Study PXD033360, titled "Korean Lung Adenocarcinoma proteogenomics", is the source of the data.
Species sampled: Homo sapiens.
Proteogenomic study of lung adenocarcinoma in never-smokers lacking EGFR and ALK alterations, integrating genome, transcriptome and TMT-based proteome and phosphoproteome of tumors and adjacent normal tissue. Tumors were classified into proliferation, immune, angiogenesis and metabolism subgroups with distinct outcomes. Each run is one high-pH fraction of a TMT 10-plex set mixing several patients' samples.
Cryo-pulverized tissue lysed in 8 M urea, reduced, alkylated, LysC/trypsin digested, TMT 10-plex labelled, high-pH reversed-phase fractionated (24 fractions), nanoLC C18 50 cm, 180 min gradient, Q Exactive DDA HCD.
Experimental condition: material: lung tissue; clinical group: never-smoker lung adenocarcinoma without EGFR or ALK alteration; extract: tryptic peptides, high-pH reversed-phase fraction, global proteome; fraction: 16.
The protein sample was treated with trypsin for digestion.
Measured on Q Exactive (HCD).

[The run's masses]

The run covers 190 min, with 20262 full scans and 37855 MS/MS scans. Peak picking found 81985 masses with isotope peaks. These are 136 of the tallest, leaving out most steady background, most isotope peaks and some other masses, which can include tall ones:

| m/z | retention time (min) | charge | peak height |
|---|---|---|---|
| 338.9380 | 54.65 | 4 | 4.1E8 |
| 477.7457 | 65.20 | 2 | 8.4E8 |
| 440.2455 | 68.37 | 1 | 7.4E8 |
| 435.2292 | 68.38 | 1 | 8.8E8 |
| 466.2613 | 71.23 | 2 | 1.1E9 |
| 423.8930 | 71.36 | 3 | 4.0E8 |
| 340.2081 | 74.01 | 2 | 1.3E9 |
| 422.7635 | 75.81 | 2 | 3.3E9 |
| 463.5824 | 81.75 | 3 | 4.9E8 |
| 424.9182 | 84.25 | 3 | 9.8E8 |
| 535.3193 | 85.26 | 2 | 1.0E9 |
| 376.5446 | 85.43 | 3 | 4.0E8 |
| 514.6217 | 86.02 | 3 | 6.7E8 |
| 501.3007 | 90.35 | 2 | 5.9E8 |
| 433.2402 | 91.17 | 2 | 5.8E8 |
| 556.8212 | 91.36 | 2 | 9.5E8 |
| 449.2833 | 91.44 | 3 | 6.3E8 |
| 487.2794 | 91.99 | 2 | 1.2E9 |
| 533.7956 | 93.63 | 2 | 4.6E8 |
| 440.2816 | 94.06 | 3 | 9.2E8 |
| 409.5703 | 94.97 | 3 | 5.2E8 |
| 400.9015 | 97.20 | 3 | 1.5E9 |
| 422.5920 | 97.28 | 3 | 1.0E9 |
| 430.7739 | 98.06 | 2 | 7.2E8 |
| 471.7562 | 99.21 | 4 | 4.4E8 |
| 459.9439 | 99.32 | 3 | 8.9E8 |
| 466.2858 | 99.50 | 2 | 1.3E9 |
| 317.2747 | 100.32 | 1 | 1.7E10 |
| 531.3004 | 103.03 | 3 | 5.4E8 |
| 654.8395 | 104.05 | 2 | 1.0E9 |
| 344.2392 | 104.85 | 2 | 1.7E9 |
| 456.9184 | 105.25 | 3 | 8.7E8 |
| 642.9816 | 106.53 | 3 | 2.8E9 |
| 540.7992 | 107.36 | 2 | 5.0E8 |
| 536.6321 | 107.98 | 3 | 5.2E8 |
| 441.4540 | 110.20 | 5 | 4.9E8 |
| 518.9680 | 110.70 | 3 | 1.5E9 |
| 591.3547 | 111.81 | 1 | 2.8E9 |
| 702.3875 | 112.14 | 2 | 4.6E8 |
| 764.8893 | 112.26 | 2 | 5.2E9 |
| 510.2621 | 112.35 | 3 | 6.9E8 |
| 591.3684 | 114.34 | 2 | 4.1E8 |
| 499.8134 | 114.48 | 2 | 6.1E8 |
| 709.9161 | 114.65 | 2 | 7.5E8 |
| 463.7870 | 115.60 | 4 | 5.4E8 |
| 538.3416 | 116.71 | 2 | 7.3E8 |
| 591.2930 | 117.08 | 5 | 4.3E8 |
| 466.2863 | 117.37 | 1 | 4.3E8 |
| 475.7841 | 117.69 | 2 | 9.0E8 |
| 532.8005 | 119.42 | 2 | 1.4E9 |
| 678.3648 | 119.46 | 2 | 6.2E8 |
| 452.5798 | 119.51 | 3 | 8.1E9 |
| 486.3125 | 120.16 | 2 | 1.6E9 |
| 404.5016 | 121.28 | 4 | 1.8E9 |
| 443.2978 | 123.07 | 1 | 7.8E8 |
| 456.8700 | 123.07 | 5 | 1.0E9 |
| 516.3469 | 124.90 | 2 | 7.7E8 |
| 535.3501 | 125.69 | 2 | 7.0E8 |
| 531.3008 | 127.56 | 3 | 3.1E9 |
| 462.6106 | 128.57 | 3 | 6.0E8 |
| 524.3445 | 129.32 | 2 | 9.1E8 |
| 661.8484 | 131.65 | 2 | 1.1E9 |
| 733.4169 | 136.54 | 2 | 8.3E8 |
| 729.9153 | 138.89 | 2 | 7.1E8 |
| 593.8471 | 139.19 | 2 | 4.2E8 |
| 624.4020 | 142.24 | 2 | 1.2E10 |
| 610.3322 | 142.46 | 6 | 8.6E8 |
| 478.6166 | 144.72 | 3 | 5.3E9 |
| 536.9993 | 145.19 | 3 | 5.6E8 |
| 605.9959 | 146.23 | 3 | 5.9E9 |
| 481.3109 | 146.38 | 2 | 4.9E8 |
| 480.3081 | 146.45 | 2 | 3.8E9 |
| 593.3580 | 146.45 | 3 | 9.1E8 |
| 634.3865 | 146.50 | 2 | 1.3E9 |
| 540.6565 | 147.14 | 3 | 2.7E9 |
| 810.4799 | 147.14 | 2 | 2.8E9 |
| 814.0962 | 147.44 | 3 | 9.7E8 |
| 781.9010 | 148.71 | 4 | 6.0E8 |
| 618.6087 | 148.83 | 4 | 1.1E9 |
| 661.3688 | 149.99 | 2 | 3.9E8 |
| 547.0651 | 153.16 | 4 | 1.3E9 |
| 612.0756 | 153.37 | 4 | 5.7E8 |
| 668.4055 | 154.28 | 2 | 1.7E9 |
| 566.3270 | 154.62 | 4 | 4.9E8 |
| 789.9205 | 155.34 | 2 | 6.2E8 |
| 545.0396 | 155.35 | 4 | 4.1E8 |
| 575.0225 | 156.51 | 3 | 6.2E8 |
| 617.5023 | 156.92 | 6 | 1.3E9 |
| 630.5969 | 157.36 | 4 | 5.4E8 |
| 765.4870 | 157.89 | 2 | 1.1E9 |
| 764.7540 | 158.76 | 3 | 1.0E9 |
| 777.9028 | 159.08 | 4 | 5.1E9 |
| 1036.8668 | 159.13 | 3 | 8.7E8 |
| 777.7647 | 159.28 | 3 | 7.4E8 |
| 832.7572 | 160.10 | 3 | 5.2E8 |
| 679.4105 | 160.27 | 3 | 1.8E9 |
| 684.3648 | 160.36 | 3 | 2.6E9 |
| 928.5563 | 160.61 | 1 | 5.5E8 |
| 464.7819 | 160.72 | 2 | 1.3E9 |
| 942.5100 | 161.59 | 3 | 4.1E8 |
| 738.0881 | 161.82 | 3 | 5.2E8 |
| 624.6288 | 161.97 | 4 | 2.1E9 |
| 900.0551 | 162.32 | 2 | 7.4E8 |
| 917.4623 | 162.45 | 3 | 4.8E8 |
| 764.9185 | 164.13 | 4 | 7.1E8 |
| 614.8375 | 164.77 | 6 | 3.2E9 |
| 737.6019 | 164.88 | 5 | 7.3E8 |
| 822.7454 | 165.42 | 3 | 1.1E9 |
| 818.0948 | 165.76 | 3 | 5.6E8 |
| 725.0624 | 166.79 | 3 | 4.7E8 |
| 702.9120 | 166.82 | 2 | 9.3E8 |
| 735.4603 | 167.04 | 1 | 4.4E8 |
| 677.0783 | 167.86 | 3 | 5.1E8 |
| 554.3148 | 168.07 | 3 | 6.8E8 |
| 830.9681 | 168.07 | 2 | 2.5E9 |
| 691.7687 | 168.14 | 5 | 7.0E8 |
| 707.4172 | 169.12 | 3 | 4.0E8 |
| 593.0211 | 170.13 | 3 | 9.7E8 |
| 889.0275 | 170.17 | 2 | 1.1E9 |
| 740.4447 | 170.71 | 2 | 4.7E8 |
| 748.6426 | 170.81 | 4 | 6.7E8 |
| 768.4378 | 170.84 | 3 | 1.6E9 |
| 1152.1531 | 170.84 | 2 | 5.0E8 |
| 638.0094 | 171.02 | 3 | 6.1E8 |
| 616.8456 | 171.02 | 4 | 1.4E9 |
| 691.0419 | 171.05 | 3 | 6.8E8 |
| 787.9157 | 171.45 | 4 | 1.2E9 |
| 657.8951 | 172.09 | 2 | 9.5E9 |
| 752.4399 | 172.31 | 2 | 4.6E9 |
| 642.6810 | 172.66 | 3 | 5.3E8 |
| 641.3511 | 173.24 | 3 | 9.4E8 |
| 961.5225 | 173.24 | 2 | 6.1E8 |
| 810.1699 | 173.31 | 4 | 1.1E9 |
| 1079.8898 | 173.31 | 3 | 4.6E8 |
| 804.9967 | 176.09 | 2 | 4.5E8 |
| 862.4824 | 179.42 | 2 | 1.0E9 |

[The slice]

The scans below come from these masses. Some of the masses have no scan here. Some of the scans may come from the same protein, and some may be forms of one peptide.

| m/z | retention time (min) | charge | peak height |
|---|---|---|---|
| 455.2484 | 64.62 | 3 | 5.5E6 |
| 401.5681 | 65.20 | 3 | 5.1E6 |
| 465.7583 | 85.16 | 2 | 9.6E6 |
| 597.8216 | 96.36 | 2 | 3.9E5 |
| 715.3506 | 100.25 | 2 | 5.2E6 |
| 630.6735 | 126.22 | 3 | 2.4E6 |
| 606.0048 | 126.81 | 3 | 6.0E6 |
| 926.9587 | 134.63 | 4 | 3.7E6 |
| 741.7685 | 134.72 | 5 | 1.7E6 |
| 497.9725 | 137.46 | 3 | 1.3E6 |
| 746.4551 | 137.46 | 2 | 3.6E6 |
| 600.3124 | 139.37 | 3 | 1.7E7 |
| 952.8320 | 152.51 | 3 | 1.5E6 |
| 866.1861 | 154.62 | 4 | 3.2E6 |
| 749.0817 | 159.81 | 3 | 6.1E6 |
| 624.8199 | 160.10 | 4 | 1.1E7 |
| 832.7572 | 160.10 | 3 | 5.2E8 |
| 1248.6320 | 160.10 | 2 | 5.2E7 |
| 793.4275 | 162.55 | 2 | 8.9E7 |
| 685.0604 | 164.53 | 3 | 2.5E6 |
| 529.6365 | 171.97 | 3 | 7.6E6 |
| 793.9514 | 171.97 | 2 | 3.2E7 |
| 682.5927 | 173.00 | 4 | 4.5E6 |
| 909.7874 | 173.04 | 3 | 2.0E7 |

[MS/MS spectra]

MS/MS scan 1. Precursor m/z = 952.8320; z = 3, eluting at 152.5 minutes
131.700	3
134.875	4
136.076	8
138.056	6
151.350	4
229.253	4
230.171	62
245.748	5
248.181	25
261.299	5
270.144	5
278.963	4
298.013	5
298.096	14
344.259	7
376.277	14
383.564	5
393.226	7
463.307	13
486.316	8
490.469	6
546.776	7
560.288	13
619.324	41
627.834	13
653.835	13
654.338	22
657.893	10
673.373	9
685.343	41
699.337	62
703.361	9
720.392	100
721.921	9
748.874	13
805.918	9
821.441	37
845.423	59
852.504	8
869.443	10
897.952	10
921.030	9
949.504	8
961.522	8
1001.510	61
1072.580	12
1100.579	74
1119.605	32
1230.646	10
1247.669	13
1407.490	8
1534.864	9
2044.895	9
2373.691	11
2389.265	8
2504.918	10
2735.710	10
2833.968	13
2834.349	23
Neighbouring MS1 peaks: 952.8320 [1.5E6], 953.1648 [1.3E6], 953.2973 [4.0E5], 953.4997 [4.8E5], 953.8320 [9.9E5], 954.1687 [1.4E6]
Interpretation: [+229.1629]-SNELGDVGVHC[+57.0215]VLQGLQTPSC[+57.0215]K[+229.1629], probability 98%
Ion assignments:
230.171 → cleaved tag
298.096 → int. HC[+57.0215]
376.277 → y1+
393.226 → int. VGVH
560.288 → b3+
619.324 → b10++
673.373 → b4+
699.337 → b11++
703.361 → y4-NH3+
720.392 → y4+
748.874 → b12++
821.441 → y5+
845.423 → b6+
869.443 → b14++
897.952 → b15++
949.504 → y6+
1001.510 → b8+
1072.580 → a9+
1100.579 → b9+
1119.605 → y8+
1230.646 → y9-NH3+
1247.669 → y9+

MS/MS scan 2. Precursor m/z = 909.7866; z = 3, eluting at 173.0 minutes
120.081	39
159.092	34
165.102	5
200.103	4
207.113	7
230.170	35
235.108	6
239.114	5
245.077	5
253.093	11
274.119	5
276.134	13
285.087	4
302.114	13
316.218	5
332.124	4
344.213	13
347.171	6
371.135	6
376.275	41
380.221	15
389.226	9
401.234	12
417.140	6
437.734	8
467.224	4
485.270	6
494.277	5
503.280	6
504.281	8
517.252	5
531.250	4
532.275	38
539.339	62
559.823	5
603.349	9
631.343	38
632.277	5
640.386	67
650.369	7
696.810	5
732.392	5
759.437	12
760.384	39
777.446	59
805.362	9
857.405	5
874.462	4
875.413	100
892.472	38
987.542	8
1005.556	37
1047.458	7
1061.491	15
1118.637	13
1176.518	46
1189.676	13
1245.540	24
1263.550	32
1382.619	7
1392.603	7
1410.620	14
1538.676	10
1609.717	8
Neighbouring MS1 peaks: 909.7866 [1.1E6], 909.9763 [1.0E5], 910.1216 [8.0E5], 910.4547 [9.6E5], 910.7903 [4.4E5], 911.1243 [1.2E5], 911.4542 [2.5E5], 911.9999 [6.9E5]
Interpretation: [+229.1629]-NGMVEDWDSFQAILDHTYK[+229.1629], probability 99%
Ion assignments:
120.081 → immonium F
159.092 → immonium W
200.103 → int. QA
207.113 → int. SF-CO
230.170 → cleaved tag
235.108 → int. SF
239.114 → int. HT
245.077 → int. ED
253.093 → int. DH
274.119 → int. DW-CO
276.134 → int. FQ
302.114 → int. DW
316.218 → a1+
344.213 → b1+
347.171 → int. FQA
376.275 → y1+
380.221 → y4-H2O++
389.226 → y4++
401.234 → b2+
417.140 → int. DWD
437.734 → y5-H2O++
467.224 → int. LDHT
494.277 → y6-H2O++
503.280 → y6++
504.281 → a3+
532.275 → b3+
539.339 → y2+
559.823 → y7++
603.349 → a4+
631.343 → b4+
640.386 → y3+
650.369 → y9-H2O++
732.392 → a5+
759.437 → y4-H2O+
760.384 → b5+
777.446 → y4+
857.405 → b6-H2O+
874.462 → y5-H2O+
875.413 → b6+
892.472 → y5+
987.542 → y6-H2O+
1005.556 → y6+
1061.491 → b7+
1118.637 → y7+
1176.518 → b8+
1189.676 → y8+
1245.540 → b9-H2O+
1263.550 → b9+
1382.619 → a10+
1392.603 → b10-H2O+
1410.620 → b10+
1538.676 → b11+
1609.717 → b12+

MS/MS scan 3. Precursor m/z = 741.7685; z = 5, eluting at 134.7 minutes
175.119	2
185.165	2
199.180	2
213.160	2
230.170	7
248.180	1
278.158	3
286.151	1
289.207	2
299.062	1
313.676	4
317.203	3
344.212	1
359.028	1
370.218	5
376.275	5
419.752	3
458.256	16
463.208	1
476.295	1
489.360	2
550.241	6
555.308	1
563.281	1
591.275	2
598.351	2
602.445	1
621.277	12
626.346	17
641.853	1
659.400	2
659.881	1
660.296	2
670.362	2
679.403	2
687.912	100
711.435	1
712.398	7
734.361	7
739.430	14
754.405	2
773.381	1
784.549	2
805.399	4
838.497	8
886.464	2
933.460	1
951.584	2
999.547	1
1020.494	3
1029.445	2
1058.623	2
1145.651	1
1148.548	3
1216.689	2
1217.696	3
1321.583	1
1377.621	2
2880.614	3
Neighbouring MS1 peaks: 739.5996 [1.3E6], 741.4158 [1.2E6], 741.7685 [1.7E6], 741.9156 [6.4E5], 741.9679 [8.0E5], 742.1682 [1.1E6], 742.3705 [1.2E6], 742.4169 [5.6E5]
Interpretation: [+229.1629]-NNPAIVIIGNNGQIHYDHQNDGASQALASC[+57.0215]QR, probability 99%
Ion assignments:
175.119 → y1+
230.170 → cleaved tag
286.151 → y2-NH3+
344.212 → b1+
458.256 → b2+
463.208 → y3+
550.241 → y4+
555.308 → b3+
598.351 → a4+
621.277 → y5+
626.346 → b4+
711.435 → a5+
734.361 → y6+
739.430 → b5+
805.399 → y7+
838.497 → b6+
933.460 → y8+
951.584 → b7+
1020.494 → y9+
1029.445 → y18++
1148.548 → y11+
1377.621 → y13+

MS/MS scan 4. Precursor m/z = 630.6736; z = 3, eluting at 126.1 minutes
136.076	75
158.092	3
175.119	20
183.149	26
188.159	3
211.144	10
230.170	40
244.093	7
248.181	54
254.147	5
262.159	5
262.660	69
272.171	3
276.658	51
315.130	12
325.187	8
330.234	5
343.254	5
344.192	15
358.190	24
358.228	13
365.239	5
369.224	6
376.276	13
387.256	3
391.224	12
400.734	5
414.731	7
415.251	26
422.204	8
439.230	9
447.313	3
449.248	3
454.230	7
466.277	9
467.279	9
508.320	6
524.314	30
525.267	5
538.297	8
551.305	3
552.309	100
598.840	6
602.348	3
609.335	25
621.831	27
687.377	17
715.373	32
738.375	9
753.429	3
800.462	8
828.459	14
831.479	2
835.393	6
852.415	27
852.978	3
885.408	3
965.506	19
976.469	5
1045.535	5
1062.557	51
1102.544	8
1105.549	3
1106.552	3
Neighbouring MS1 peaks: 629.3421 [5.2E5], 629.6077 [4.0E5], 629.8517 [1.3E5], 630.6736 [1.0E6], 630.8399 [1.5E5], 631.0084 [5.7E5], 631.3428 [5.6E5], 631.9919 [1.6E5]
Interpretation: [+229.1629]-QGHYLPLNEAVYTR, probability 99%
Ion assignments:
136.076 → immonium Y
158.092 → y1-NH3+
175.119 → y1+
183.149 → int. LP-CO
211.144 → int. LP
230.170 → cleaved tag
244.093 → int. NE
276.658 → b3++
315.130 → int. NEA
325.187 → int. PLN
330.234 → a1+
358.190 → b4++
358.228 → b1+
387.256 → a2+
414.731 → b5++
415.251 → b2+
422.204 → y3-NH3+
439.230 → y3+
454.230 → int. PLNE
524.314 → a3+
525.267 → int. PLNEA
538.297 → y4+
552.309 → b3+
609.335 → y5+
687.377 → a4+
715.373 → b4+
738.375 → y6+
800.462 → a5+
828.459 → b5+
835.393 → y7-NH3+
852.415 → y7+
965.506 → y8+
1045.535 → y9-NH3+
1062.557 → y9+

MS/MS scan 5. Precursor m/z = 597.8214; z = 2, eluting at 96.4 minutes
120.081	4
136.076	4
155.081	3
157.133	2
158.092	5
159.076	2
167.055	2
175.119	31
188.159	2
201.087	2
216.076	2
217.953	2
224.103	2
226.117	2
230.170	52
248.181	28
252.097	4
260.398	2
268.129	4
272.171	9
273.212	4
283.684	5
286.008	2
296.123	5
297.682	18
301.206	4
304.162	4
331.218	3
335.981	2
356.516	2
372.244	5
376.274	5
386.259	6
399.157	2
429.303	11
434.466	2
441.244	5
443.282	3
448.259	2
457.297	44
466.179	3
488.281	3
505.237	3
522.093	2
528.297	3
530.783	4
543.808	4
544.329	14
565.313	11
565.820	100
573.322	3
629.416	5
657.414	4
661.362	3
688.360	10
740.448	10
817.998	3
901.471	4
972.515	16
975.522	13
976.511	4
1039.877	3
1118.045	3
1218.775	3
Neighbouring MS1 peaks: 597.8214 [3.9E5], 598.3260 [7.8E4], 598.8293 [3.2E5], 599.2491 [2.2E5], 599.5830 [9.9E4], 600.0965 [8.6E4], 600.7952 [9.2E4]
Interpretation: [+229.1629]-AAATLM[+15.9949]SER, probability 90%
Ion assignments:
158.092 → y1-NH3+
175.119 → y1+
230.170 → cleaved tag
273.212 → a1+
301.206 → b1+
304.162 → y2+
372.244 → b2+
443.282 → b3+
544.329 → b4+
565.820 → prec-CH4SO++
629.416 → a5+
657.414 → b5+
688.360 → y6-CH4SO+
740.448 → b6-CH4SO+

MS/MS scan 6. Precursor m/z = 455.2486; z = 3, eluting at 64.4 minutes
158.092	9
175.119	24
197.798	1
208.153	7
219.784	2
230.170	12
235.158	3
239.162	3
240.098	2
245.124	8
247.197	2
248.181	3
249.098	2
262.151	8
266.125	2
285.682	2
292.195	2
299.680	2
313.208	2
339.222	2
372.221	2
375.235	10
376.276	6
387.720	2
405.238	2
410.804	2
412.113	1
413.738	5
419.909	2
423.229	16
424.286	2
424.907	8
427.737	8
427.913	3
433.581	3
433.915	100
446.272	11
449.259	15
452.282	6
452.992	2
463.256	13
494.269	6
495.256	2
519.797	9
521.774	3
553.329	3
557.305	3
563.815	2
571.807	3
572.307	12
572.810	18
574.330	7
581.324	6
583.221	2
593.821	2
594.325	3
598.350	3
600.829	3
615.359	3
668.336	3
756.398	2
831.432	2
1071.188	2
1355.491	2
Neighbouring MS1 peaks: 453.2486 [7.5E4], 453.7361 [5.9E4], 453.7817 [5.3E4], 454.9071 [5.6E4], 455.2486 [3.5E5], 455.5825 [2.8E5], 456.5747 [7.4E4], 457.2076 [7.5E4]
Interpretation: [+229.1629]-M[+15.9949]REQQALSR, probability 99%
Ion assignments:
158.092 → y1-NH3+
175.119 → y1+
230.170 → cleaved tag
245.124 → y2-NH3+
262.151 → y2+
375.235 → y3+
433.915 → prec-CH4SO+++
446.272 → y4+
494.269 → y8++
495.256 → b6++
557.305 → y5-NH3+
574.330 → y5+
598.350 → b3-CH4SO+
831.432 → y7+

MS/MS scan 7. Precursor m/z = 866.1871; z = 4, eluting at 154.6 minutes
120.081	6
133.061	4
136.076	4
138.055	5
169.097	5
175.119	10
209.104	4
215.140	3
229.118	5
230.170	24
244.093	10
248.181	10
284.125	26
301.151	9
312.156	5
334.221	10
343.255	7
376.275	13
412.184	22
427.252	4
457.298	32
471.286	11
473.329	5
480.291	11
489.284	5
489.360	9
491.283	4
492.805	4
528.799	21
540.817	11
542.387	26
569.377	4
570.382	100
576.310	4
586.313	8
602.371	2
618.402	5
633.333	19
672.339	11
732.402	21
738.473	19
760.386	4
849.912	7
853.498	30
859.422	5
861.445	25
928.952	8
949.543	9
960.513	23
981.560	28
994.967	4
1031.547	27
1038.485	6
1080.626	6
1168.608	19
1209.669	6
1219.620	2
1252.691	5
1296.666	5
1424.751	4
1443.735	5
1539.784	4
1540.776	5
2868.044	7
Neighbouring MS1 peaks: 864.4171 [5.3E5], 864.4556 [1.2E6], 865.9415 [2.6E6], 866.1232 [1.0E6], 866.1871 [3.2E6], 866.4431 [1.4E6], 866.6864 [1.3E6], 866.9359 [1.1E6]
Interpretation: [+229.1629]-LNIPADQVELSM[+15.9949]GMSADFQHAVEVGSTNVR with an M+1 precursor, probability 45% / [+229.1629]-LNIPADQVELSMGM[+15.9949]SADFQHAVEVGSTNVR with an M+1 precursor, probability 45%
Same sequence; the site is what is uncertain.
Ion assignments, taking the likeliest candidate:
120.081 → immonium F
169.097 → int. PA
175.119 → y1+
209.104 → int. HA
229.118 → int. VE
230.170 → cleaved tag
244.093 → int. DQ
284.125 → int. PAD
343.255 → b1+
412.184 → int. PADQ
457.298 → b2+
542.387 → a3+
570.382 → b3+
576.310 → y5+
633.333 → y6+
732.402 → y7+
738.473 → b5+
849.912 → y16-H2O++
853.498 → b6+
861.445 → y8+
960.513 → y9+
981.560 → b7+
1031.547 → y10+
1080.626 → b8+
1168.608 → y11+
1209.669 → b9+
1296.666 → y12+
1443.735 → y13+
1539.784 → b12-NH3+
1540.776 → b12-NH3+ isotope

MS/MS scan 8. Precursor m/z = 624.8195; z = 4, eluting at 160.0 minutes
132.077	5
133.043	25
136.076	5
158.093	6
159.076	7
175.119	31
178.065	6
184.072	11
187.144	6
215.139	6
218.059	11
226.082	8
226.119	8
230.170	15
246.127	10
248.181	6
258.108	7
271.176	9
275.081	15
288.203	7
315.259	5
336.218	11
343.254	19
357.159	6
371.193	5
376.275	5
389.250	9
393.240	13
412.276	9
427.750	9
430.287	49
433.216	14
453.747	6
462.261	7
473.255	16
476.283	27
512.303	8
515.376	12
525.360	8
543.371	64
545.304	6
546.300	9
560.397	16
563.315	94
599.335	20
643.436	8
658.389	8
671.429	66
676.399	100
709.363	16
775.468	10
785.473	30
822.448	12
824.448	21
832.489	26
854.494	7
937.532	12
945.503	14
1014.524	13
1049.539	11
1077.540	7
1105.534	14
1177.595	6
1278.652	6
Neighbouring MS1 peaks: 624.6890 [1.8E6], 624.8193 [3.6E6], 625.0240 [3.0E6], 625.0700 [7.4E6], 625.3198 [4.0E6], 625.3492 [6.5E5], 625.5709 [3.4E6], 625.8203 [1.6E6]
Interpretation: [+229.1629]-LSLQNC[+57.0215]C[+57.0215]LTGAGC[+57.0215]GVLSSTLR, probability 99%
Ion assignments:
133.043 → immonium C(cam)
158.093 → y1-NH3+
159.076 → int. TG
175.119 → y1+
187.144 → int. LT-CO
215.139 → int. LT
218.059 → int. GC[+57.0215]
230.170 → cleaved tag
271.176 → y2-NH3+
275.081 → int. NC[+57.0215]
288.203 → y2+
315.259 → a1+
343.254 → b1+
389.250 → y3+
412.276 → b2-H2O+
430.287 → b2+
476.283 → y4+
515.376 → a3+
525.360 → b3-H2O+
543.371 → b3+
545.304 → y5-H2O+
563.315 → y5+
643.436 → a4+
658.389 → y6-H2O+
671.429 → b4+
676.399 → y6+
775.468 → y7+
785.473 → b5+
832.489 → y8+
945.503 → b6+
1049.539 → y10+
1077.540 → a7+
1105.534 → b7+
1177.595 → y12+
1278.652 → y13+

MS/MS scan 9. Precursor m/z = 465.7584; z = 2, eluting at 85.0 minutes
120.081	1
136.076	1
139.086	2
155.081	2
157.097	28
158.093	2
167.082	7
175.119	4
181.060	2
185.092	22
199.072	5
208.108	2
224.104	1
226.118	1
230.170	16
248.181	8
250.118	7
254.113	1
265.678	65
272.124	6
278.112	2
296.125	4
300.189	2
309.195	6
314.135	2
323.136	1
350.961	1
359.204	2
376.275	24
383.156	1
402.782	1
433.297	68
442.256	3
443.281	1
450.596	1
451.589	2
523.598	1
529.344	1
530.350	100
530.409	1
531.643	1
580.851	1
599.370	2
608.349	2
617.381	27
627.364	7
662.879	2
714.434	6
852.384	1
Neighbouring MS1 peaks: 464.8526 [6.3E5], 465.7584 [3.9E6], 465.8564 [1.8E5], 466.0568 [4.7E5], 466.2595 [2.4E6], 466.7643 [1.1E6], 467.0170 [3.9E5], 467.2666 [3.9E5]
Interpretation: [+42.0106]-SSPSPGK[+229.1629], probability 99%
Ion assignments:
155.081 → int. PG
157.097 → int. SP-CO
167.082 → int. SP-H2O
185.092 → int. SP
199.072 → b2-H2O+
230.170 → cleaved tag
254.113 → int. SPS-H2O
272.124 → int. SPS
296.125 → b3-H2O+
300.189 → y4-H2O++
309.195 → y4++
314.135 → b3+
376.275 → y1+
383.156 → b4-H2O+
433.297 → y2+
530.350 → y3+
599.370 → y4-H2O+
617.381 → y4+
714.434 → y5+

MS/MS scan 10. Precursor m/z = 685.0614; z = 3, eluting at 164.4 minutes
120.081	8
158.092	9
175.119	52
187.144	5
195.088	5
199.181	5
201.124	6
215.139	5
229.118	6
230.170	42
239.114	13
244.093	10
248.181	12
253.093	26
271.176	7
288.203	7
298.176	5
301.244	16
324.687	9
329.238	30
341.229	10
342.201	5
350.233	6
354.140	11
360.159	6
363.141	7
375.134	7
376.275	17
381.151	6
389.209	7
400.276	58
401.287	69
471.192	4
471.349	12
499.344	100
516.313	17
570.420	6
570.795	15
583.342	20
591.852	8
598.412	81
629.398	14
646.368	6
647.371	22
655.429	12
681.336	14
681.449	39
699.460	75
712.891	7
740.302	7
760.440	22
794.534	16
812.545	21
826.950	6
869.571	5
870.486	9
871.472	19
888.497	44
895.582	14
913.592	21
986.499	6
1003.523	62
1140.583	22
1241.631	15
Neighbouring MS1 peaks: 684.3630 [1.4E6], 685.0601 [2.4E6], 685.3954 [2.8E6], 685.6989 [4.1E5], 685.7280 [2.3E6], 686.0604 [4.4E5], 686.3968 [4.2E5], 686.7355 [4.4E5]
Interpretation: [+229.1629]-VAVVTLTHDQMIDLLR, probability 99%
Ion assignments:
158.092 → y1-NH3+
175.119 → y1+
187.144 → int. TL-CO
201.124 → int. VT
215.139 → int. TL
229.118 → int. ID
230.170 → cleaved tag
239.114 → int. TH
244.093 → int. DQ
253.093 → int. HD
271.176 → y2-NH3+
288.203 → y2+
301.244 → a1+
329.238 → b1+
342.201 → int. IDL
354.140 → int. THD
360.159 → int. MID
375.134 → int. DQM
381.151 → int. HDQ
400.276 → b2+
401.287 → y3+
471.349 → a3+
499.344 → b3+
516.313 → y4+
570.420 → a4+
570.795 → y9++
583.342 → b9++
598.412 → b4+
629.398 → y5+
647.371 → b10++
681.449 → b5-H2O+
699.460 → b5+
712.891 → b11++
760.440 → y6+
794.534 → b6-H2O+
812.545 → b6+
826.950 → b13++
870.486 → y7-H2O+
871.472 → y7-NH3+
888.497 → y7+
895.582 → b7-H2O+
913.592 → b7+
986.499 → y8-NH3+
1003.523 → y8+
1140.583 → y9+
1241.631 → y10+

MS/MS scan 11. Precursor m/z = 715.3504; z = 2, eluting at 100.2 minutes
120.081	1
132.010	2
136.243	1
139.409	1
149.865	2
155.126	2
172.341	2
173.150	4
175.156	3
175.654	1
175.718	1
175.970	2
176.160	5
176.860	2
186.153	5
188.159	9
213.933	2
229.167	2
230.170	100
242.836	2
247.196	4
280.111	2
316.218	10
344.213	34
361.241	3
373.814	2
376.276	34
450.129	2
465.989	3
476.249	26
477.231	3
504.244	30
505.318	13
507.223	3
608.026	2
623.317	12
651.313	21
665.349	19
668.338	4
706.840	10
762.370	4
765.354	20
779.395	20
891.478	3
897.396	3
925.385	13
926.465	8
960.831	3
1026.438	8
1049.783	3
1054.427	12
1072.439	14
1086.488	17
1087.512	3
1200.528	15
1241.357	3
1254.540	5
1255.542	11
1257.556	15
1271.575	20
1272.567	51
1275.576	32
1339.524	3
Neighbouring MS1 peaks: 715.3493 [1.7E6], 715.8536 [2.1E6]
Interpretation: [+229.1629]-NC[+57.0215]FNC[+57.0215]EK[+229.1629], probability 99%
Ion assignments:
120.081 → immonium F
230.170 → cleaved tag
316.218 → a1+
344.213 → b1+
376.276 → y1+
476.249 → a2+
504.244 → b2+
505.318 → y2+
623.317 → a3+
651.313 → b3+
665.349 → y3+
706.840 → prec-NH3++
762.370 → y4-NH3+
765.354 → b4+
779.395 → y4+
897.396 → a5+
925.385 → b5+
926.465 → y5+
1026.438 → a6+
1054.427 → b6+
1086.488 → y6+

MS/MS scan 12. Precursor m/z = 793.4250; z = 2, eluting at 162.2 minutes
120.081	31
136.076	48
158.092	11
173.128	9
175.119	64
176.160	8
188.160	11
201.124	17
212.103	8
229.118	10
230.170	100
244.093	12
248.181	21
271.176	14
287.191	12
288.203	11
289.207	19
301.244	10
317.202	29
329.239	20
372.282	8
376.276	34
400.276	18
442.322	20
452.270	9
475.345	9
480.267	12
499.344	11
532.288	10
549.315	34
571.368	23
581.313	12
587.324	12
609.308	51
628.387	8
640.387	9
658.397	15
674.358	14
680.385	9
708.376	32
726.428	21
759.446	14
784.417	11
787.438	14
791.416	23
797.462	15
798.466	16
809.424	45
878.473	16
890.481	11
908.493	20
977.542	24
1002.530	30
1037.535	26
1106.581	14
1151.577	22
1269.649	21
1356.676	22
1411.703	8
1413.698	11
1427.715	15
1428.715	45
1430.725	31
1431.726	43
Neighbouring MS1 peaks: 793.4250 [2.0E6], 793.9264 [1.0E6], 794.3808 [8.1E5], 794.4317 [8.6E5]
Interpretation: [+229.1629]-SYEVTVENFLR, probability 99%
Ion assignments:
120.081 → immonium F
136.076 → immonium Y
158.092 → y1-NH3+
173.128 → int. VT-CO
175.119 → y1+
201.124 → int. VT
229.118 → int. EV
230.170 → cleaved tag
244.093 → int. EN
271.176 → y2-NH3+
288.203 → y2+
289.207 → a1+
317.202 → b1+
452.270 → a2+
480.267 → b2+
532.288 → y4-NH3+
549.315 → y4+
581.313 → a3+
609.308 → b3+
680.385 → a4+
708.376 → b4+
784.417 → prec-H2O++
791.416 → b5-H2O+
809.424 → b5+
878.473 → y7+
890.481 → b6-H2O+
908.493 → b6+
977.542 → y8+
1037.535 → b7+
1106.581 → y9+
1151.577 → b8+
1269.649 → y10+

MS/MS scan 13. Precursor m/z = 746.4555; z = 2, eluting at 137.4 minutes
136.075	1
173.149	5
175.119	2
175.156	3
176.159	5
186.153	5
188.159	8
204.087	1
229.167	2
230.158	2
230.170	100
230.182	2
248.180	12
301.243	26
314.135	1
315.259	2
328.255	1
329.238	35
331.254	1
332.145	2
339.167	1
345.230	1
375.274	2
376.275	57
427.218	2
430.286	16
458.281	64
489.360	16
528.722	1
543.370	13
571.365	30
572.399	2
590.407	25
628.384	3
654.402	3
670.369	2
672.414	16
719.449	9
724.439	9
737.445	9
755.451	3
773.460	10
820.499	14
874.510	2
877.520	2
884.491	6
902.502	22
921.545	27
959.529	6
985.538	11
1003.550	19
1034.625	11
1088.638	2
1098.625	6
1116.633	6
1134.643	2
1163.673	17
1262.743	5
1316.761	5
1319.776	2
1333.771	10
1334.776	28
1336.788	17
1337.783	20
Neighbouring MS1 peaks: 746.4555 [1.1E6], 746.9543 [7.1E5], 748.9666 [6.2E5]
Interpretation: [+229.1629]-VEITTETIK[+229.1629], probability 99%
Ion assignments:
230.170 → cleaved tag
301.243 → a1+
314.135 → int. TTE-H2O
329.238 → b1+
332.145 → int. TTE
376.275 → y1+
430.286 → a2+
458.281 → b2+
489.360 → y2+
543.370 → a3+
571.365 → b3+
572.399 → y3-H2O+
590.407 → y3+
654.402 → b4-H2O+
672.414 → b4+
719.449 → y4+
737.445 → prec-H2O++
755.451 → b5-H2O+
773.460 → b5+
820.499 → y5+
874.510 → a6+
884.491 → b6-H2O+
902.502 → b6+
921.545 → y6+
985.538 → b7-H2O+
1003.550 → b7+
1034.625 → y7+
1088.638 → a8+
1098.625 → b8-H2O+
1116.633 → b8+
1163.673 → y8+

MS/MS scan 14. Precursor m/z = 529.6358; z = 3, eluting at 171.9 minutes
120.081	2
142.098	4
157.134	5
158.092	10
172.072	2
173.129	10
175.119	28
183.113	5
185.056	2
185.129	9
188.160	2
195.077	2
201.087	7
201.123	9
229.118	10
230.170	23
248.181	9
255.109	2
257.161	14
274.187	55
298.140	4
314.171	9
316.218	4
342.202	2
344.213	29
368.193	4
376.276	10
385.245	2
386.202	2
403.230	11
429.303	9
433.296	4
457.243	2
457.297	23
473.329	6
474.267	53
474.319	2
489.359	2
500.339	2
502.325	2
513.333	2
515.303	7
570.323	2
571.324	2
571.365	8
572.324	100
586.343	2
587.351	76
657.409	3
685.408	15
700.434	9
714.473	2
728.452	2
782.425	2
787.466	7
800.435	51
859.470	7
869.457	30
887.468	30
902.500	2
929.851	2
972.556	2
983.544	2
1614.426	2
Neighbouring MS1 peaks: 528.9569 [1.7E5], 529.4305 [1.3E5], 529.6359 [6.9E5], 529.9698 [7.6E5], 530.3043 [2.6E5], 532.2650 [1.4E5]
Interpretation: [+229.1629]-NLDLDSIIAEVR, probability 99%
Ion assignments:
157.134 → int. IA-CO
158.092 → y1-NH3+
173.129 → int. SI-CO
175.119 → y1+
183.113 → int. SI-H2O
185.129 → int. IA
201.087 → int. AE
201.123 → int. SI
229.118 → int. LD
230.170 → cleaved tag
257.161 → y2-NH3+
274.187 → y2+
314.171 → int. IAE
316.218 → a1+
342.202 → int. LDL
344.213 → b1+
385.245 → int. SIIA
386.202 → y3-NH3+
403.230 → y3+
429.303 → a2+
457.243 → y4-NH3+
457.297 → b2+
474.267 → y4+
570.323 → y5-NH3+
572.324 → b3+
587.351 → y5+
657.409 → a4+
685.408 → b4+
700.434 → y6+
782.425 → b5-H2O+
787.466 → y7+
800.435 → b5+
859.470 → a6+
869.457 → b6-H2O+
887.468 → b6+
902.500 → y8+

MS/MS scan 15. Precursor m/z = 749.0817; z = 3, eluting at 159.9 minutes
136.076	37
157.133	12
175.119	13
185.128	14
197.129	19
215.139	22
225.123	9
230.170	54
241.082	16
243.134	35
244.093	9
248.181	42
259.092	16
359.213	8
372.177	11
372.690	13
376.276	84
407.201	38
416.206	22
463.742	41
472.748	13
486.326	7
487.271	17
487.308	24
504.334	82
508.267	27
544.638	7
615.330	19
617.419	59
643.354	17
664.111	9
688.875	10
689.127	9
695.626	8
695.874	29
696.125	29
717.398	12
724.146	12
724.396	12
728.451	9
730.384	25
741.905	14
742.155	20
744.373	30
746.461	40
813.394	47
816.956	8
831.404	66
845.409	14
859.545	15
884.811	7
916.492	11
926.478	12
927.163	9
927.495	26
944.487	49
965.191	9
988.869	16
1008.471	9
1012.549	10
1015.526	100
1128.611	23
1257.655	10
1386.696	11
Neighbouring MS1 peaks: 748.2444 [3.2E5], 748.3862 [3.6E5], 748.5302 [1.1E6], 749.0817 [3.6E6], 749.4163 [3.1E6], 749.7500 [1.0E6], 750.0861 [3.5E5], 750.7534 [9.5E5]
Interpretation: [+229.1629]-EQQESLALEELELQK[+229.1629], probability 99%
Ion assignments:
157.133 → int. LA-CO
185.128 → int. LA
215.139 → int. LE-CO
225.123 → int. LE-H2O
230.170 → cleaved tag
241.082 → int. EE-H2O
243.134 → int. LE
259.092 → int. EE
359.213 → b1+
372.177 → int. LEE
376.276 → y1+
486.326 → y2-H2O+
487.271 → b2+
487.308 → y2-NH3+
504.334 → y2+
615.330 → b3+
617.419 → y3+
728.451 → y4-H2O+
744.373 → b4+
746.461 → y4+
813.394 → b5-H2O+
831.404 → b5+
859.545 → y5+
916.492 → a6+
926.478 → b6-H2O+
944.487 → b6+
1015.526 → b7+
1128.611 → b8+
1257.655 → b9+
1386.696 → b10+

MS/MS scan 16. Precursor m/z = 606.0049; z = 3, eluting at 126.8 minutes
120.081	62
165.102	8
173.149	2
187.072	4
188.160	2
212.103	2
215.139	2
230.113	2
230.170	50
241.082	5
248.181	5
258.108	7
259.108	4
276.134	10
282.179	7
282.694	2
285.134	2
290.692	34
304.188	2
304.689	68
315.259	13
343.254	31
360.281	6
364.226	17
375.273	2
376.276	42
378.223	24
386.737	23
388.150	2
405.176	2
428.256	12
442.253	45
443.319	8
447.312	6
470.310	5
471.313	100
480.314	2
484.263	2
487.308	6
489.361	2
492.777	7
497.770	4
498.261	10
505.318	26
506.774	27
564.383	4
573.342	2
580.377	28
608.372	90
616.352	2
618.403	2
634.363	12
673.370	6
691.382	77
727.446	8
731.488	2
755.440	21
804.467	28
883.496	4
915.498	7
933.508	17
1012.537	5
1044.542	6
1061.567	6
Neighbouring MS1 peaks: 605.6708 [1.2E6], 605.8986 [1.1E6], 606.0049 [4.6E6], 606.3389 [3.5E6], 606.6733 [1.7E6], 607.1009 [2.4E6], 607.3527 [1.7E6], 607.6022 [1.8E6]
Interpretation: [+229.1629]-LQHFQELGEEK[+229.1629], probability 99%
Ion assignments:
120.081 → immonium F
187.072 → int. GE
230.113 → int. QE-CO
230.170 → cleaved tag
258.108 → int. QE
276.134 → int. FQ
285.134 → int. HF
304.689 → b3++
315.259 → a1+
343.254 → b1+
376.276 → y1+
378.223 → b4++
405.176 → int. FQE
442.253 → b5++
443.319 → a2+
471.313 → b2+
487.308 → y2-H2O+
497.770 → b6-H2O++
498.261 → b6-NH3++
505.318 → y2+
506.774 → b6++
580.377 → a3+
608.372 → b3+
616.352 → y3-H2O+
634.363 → y3+
673.370 → y4-H2O+
691.382 → y4+
727.446 → a4+
755.440 → b4+
804.467 → y5+
883.496 → b5+
915.498 → y6-H2O+
933.508 → y6+
1012.537 → b6+
1044.542 → y7-NH3+
1061.567 → y7+

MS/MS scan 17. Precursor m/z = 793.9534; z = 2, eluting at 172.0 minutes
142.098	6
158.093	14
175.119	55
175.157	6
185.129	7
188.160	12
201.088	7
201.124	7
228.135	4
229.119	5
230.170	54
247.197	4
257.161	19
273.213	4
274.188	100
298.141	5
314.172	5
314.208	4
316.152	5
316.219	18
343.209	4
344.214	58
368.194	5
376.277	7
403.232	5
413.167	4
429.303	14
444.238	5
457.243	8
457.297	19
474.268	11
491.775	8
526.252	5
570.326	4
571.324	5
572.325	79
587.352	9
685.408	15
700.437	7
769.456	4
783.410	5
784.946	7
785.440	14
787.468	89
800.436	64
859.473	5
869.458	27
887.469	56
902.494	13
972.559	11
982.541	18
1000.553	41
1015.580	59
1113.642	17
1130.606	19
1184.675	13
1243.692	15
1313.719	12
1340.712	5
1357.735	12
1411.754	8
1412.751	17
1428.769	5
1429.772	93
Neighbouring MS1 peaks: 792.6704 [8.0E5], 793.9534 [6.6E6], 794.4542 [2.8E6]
Same neutral mass as scan 14, at another charge and at about the same time. The peaks in common include that scan's y1+, y2+, y3+, y4+, y5+, y6+, y7+ and y8+.
Interpretation: [+229.1629]-NLDLDSIIAEVR, probability 99%
Ion assignments:
158.093 → y1-NH3+
175.119 → y1+
185.129 → int. IA
201.088 → int. AE
201.124 → int. SI
229.119 → int. LD
230.170 → cleaved tag
257.161 → y2-NH3+
274.188 → y2+
298.141 → int. LDS-H2O
314.172 → int. IAE
314.208 → int. SII
316.152 → int. LDS
316.219 → a1+
344.214 → b1+
403.232 → y3+
429.303 → a2+
457.243 → y4-NH3+
457.297 → b2+
474.268 → y4+
570.326 → y5-NH3+
572.325 → b3+
587.352 → y5+
685.408 → b4+
700.437 → y6+
769.456 → y7-H2O+
783.410 → b5-NH3+
784.946 → prec-H2O++
785.440 → prec-NH3++
787.468 → y7+
800.436 → b5+
859.473 → a6+
869.458 → b6-H2O+
887.469 → b6+
902.494 → y8+
972.559 → a7+
982.541 → b7-H2O+
1000.553 → b7+
1015.580 → y9+
1113.642 → b8+
1130.606 → y10+
1184.675 → b9+
1243.692 → y11+
1313.719 → b10+

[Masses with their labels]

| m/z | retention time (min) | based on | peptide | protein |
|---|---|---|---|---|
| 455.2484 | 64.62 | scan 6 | [+229.1629]-M[+15.9949]REQQALSR | COLGALT1 |
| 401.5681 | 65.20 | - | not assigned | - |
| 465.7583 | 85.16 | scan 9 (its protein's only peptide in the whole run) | [+42.0106]-SSPSPGK[+229.1629] | UBE2H (rests on one peptide) |
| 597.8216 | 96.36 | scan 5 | [+229.1629]-AAATLM[+15.9949]SER | SLC4A1 |
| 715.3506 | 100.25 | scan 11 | [+229.1629]-NC[+57.0215]FNC[+57.0215]EK[+229.1629] | DPYD |
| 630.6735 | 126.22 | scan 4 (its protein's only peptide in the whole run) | [+229.1629]-QGHYLPLNEAVYTR | SLC27A1 (rests on one peptide) |
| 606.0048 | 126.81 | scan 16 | [+229.1629]-LQHFQELGEEK[+229.1629] | GOLGA4 |
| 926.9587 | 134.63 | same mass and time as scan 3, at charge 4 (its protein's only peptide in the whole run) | [+229.1629]-NNPAIVIIGNNGQIHYDHQNDGASQALASC[+57.0215]QR | LMAN1 (rests on one peptide) |
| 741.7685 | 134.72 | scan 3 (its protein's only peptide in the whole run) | [+229.1629]-NNPAIVIIGNNGQIHYDHQNDGASQALASC[+57.0215]QR | LMAN1 (rests on one peptide) |
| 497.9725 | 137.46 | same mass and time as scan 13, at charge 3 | [+229.1629]-VEITTETIK[+229.1629] | PIGK |
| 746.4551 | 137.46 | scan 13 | [+229.1629]-VEITTETIK[+229.1629] | PIGK |
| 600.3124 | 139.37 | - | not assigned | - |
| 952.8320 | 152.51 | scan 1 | [+229.1629]-SNELGDVGVHC[+57.0215]VLQGLQTPSC[+57.0215]K[+229.1629] | RNH1 |
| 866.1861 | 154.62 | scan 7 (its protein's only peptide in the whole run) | [+229.1629]-LNIPADQVELSM[+15.9949]GMSADFQHAVEVGSTNVR with an M+1 precursor (site uncertain) | PLPBP (rests on one peptide) |
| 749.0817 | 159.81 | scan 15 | [+229.1629]-EQQESLALEELELQK[+229.1629] | GOLGA4 |
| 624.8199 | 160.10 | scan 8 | [+229.1629]-LSLQNC[+57.0215]C[+57.0215]LTGAGC[+57.0215]GVLSSTLR | RNH1 |
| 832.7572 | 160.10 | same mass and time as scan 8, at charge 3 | [+229.1629]-LSLQNC[+57.0215]C[+57.0215]LTGAGC[+57.0215]GVLSSTLR | RNH1 |
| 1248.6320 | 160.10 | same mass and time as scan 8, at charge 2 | [+229.1629]-LSLQNC[+57.0215]C[+57.0215]LTGAGC[+57.0215]GVLSSTLR | RNH1 |
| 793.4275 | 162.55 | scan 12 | [+229.1629]-SYEVTVENFLR | PIGK |
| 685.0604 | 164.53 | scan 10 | [+229.1629]-VAVVTLTHDQMIDLLR | SIPA1L3 |
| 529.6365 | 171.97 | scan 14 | [+229.1629]-NLDLDSIIAEVR | KRT4 (or a close relative), a contaminant |
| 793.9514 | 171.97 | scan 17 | [+229.1629]-NLDLDSIIAEVR | KRT4 (or a close relative), a contaminant |
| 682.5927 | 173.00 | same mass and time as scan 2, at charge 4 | [+229.1629]-NGMVEDWDSFQAILDHTYK[+229.1629] | ACTL6A |
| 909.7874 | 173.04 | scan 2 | [+229.1629]-NGMVEDWDSFQAILDHTYK[+229.1629] | ACTL6A |

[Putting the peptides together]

- Scans 1 and 8: 2 peptides of Ribonuclease inhibitor (RNH1, P13489). These scans cover residues 65-86 and 90-110 of its 461 residues.
- Scans 12 and 13: 2 peptides of GPI-anchor transamidase (PIGK, Q92643). These scans cover residues 123-133 and 310-318 of its 395 residues.
- Scans 15 and 16: 2 peptides of Golgin subfamily A member 4 (GOLGA4, Q13439). These scans cover residues 530-544 and 1566-1576 of its 2230 residues.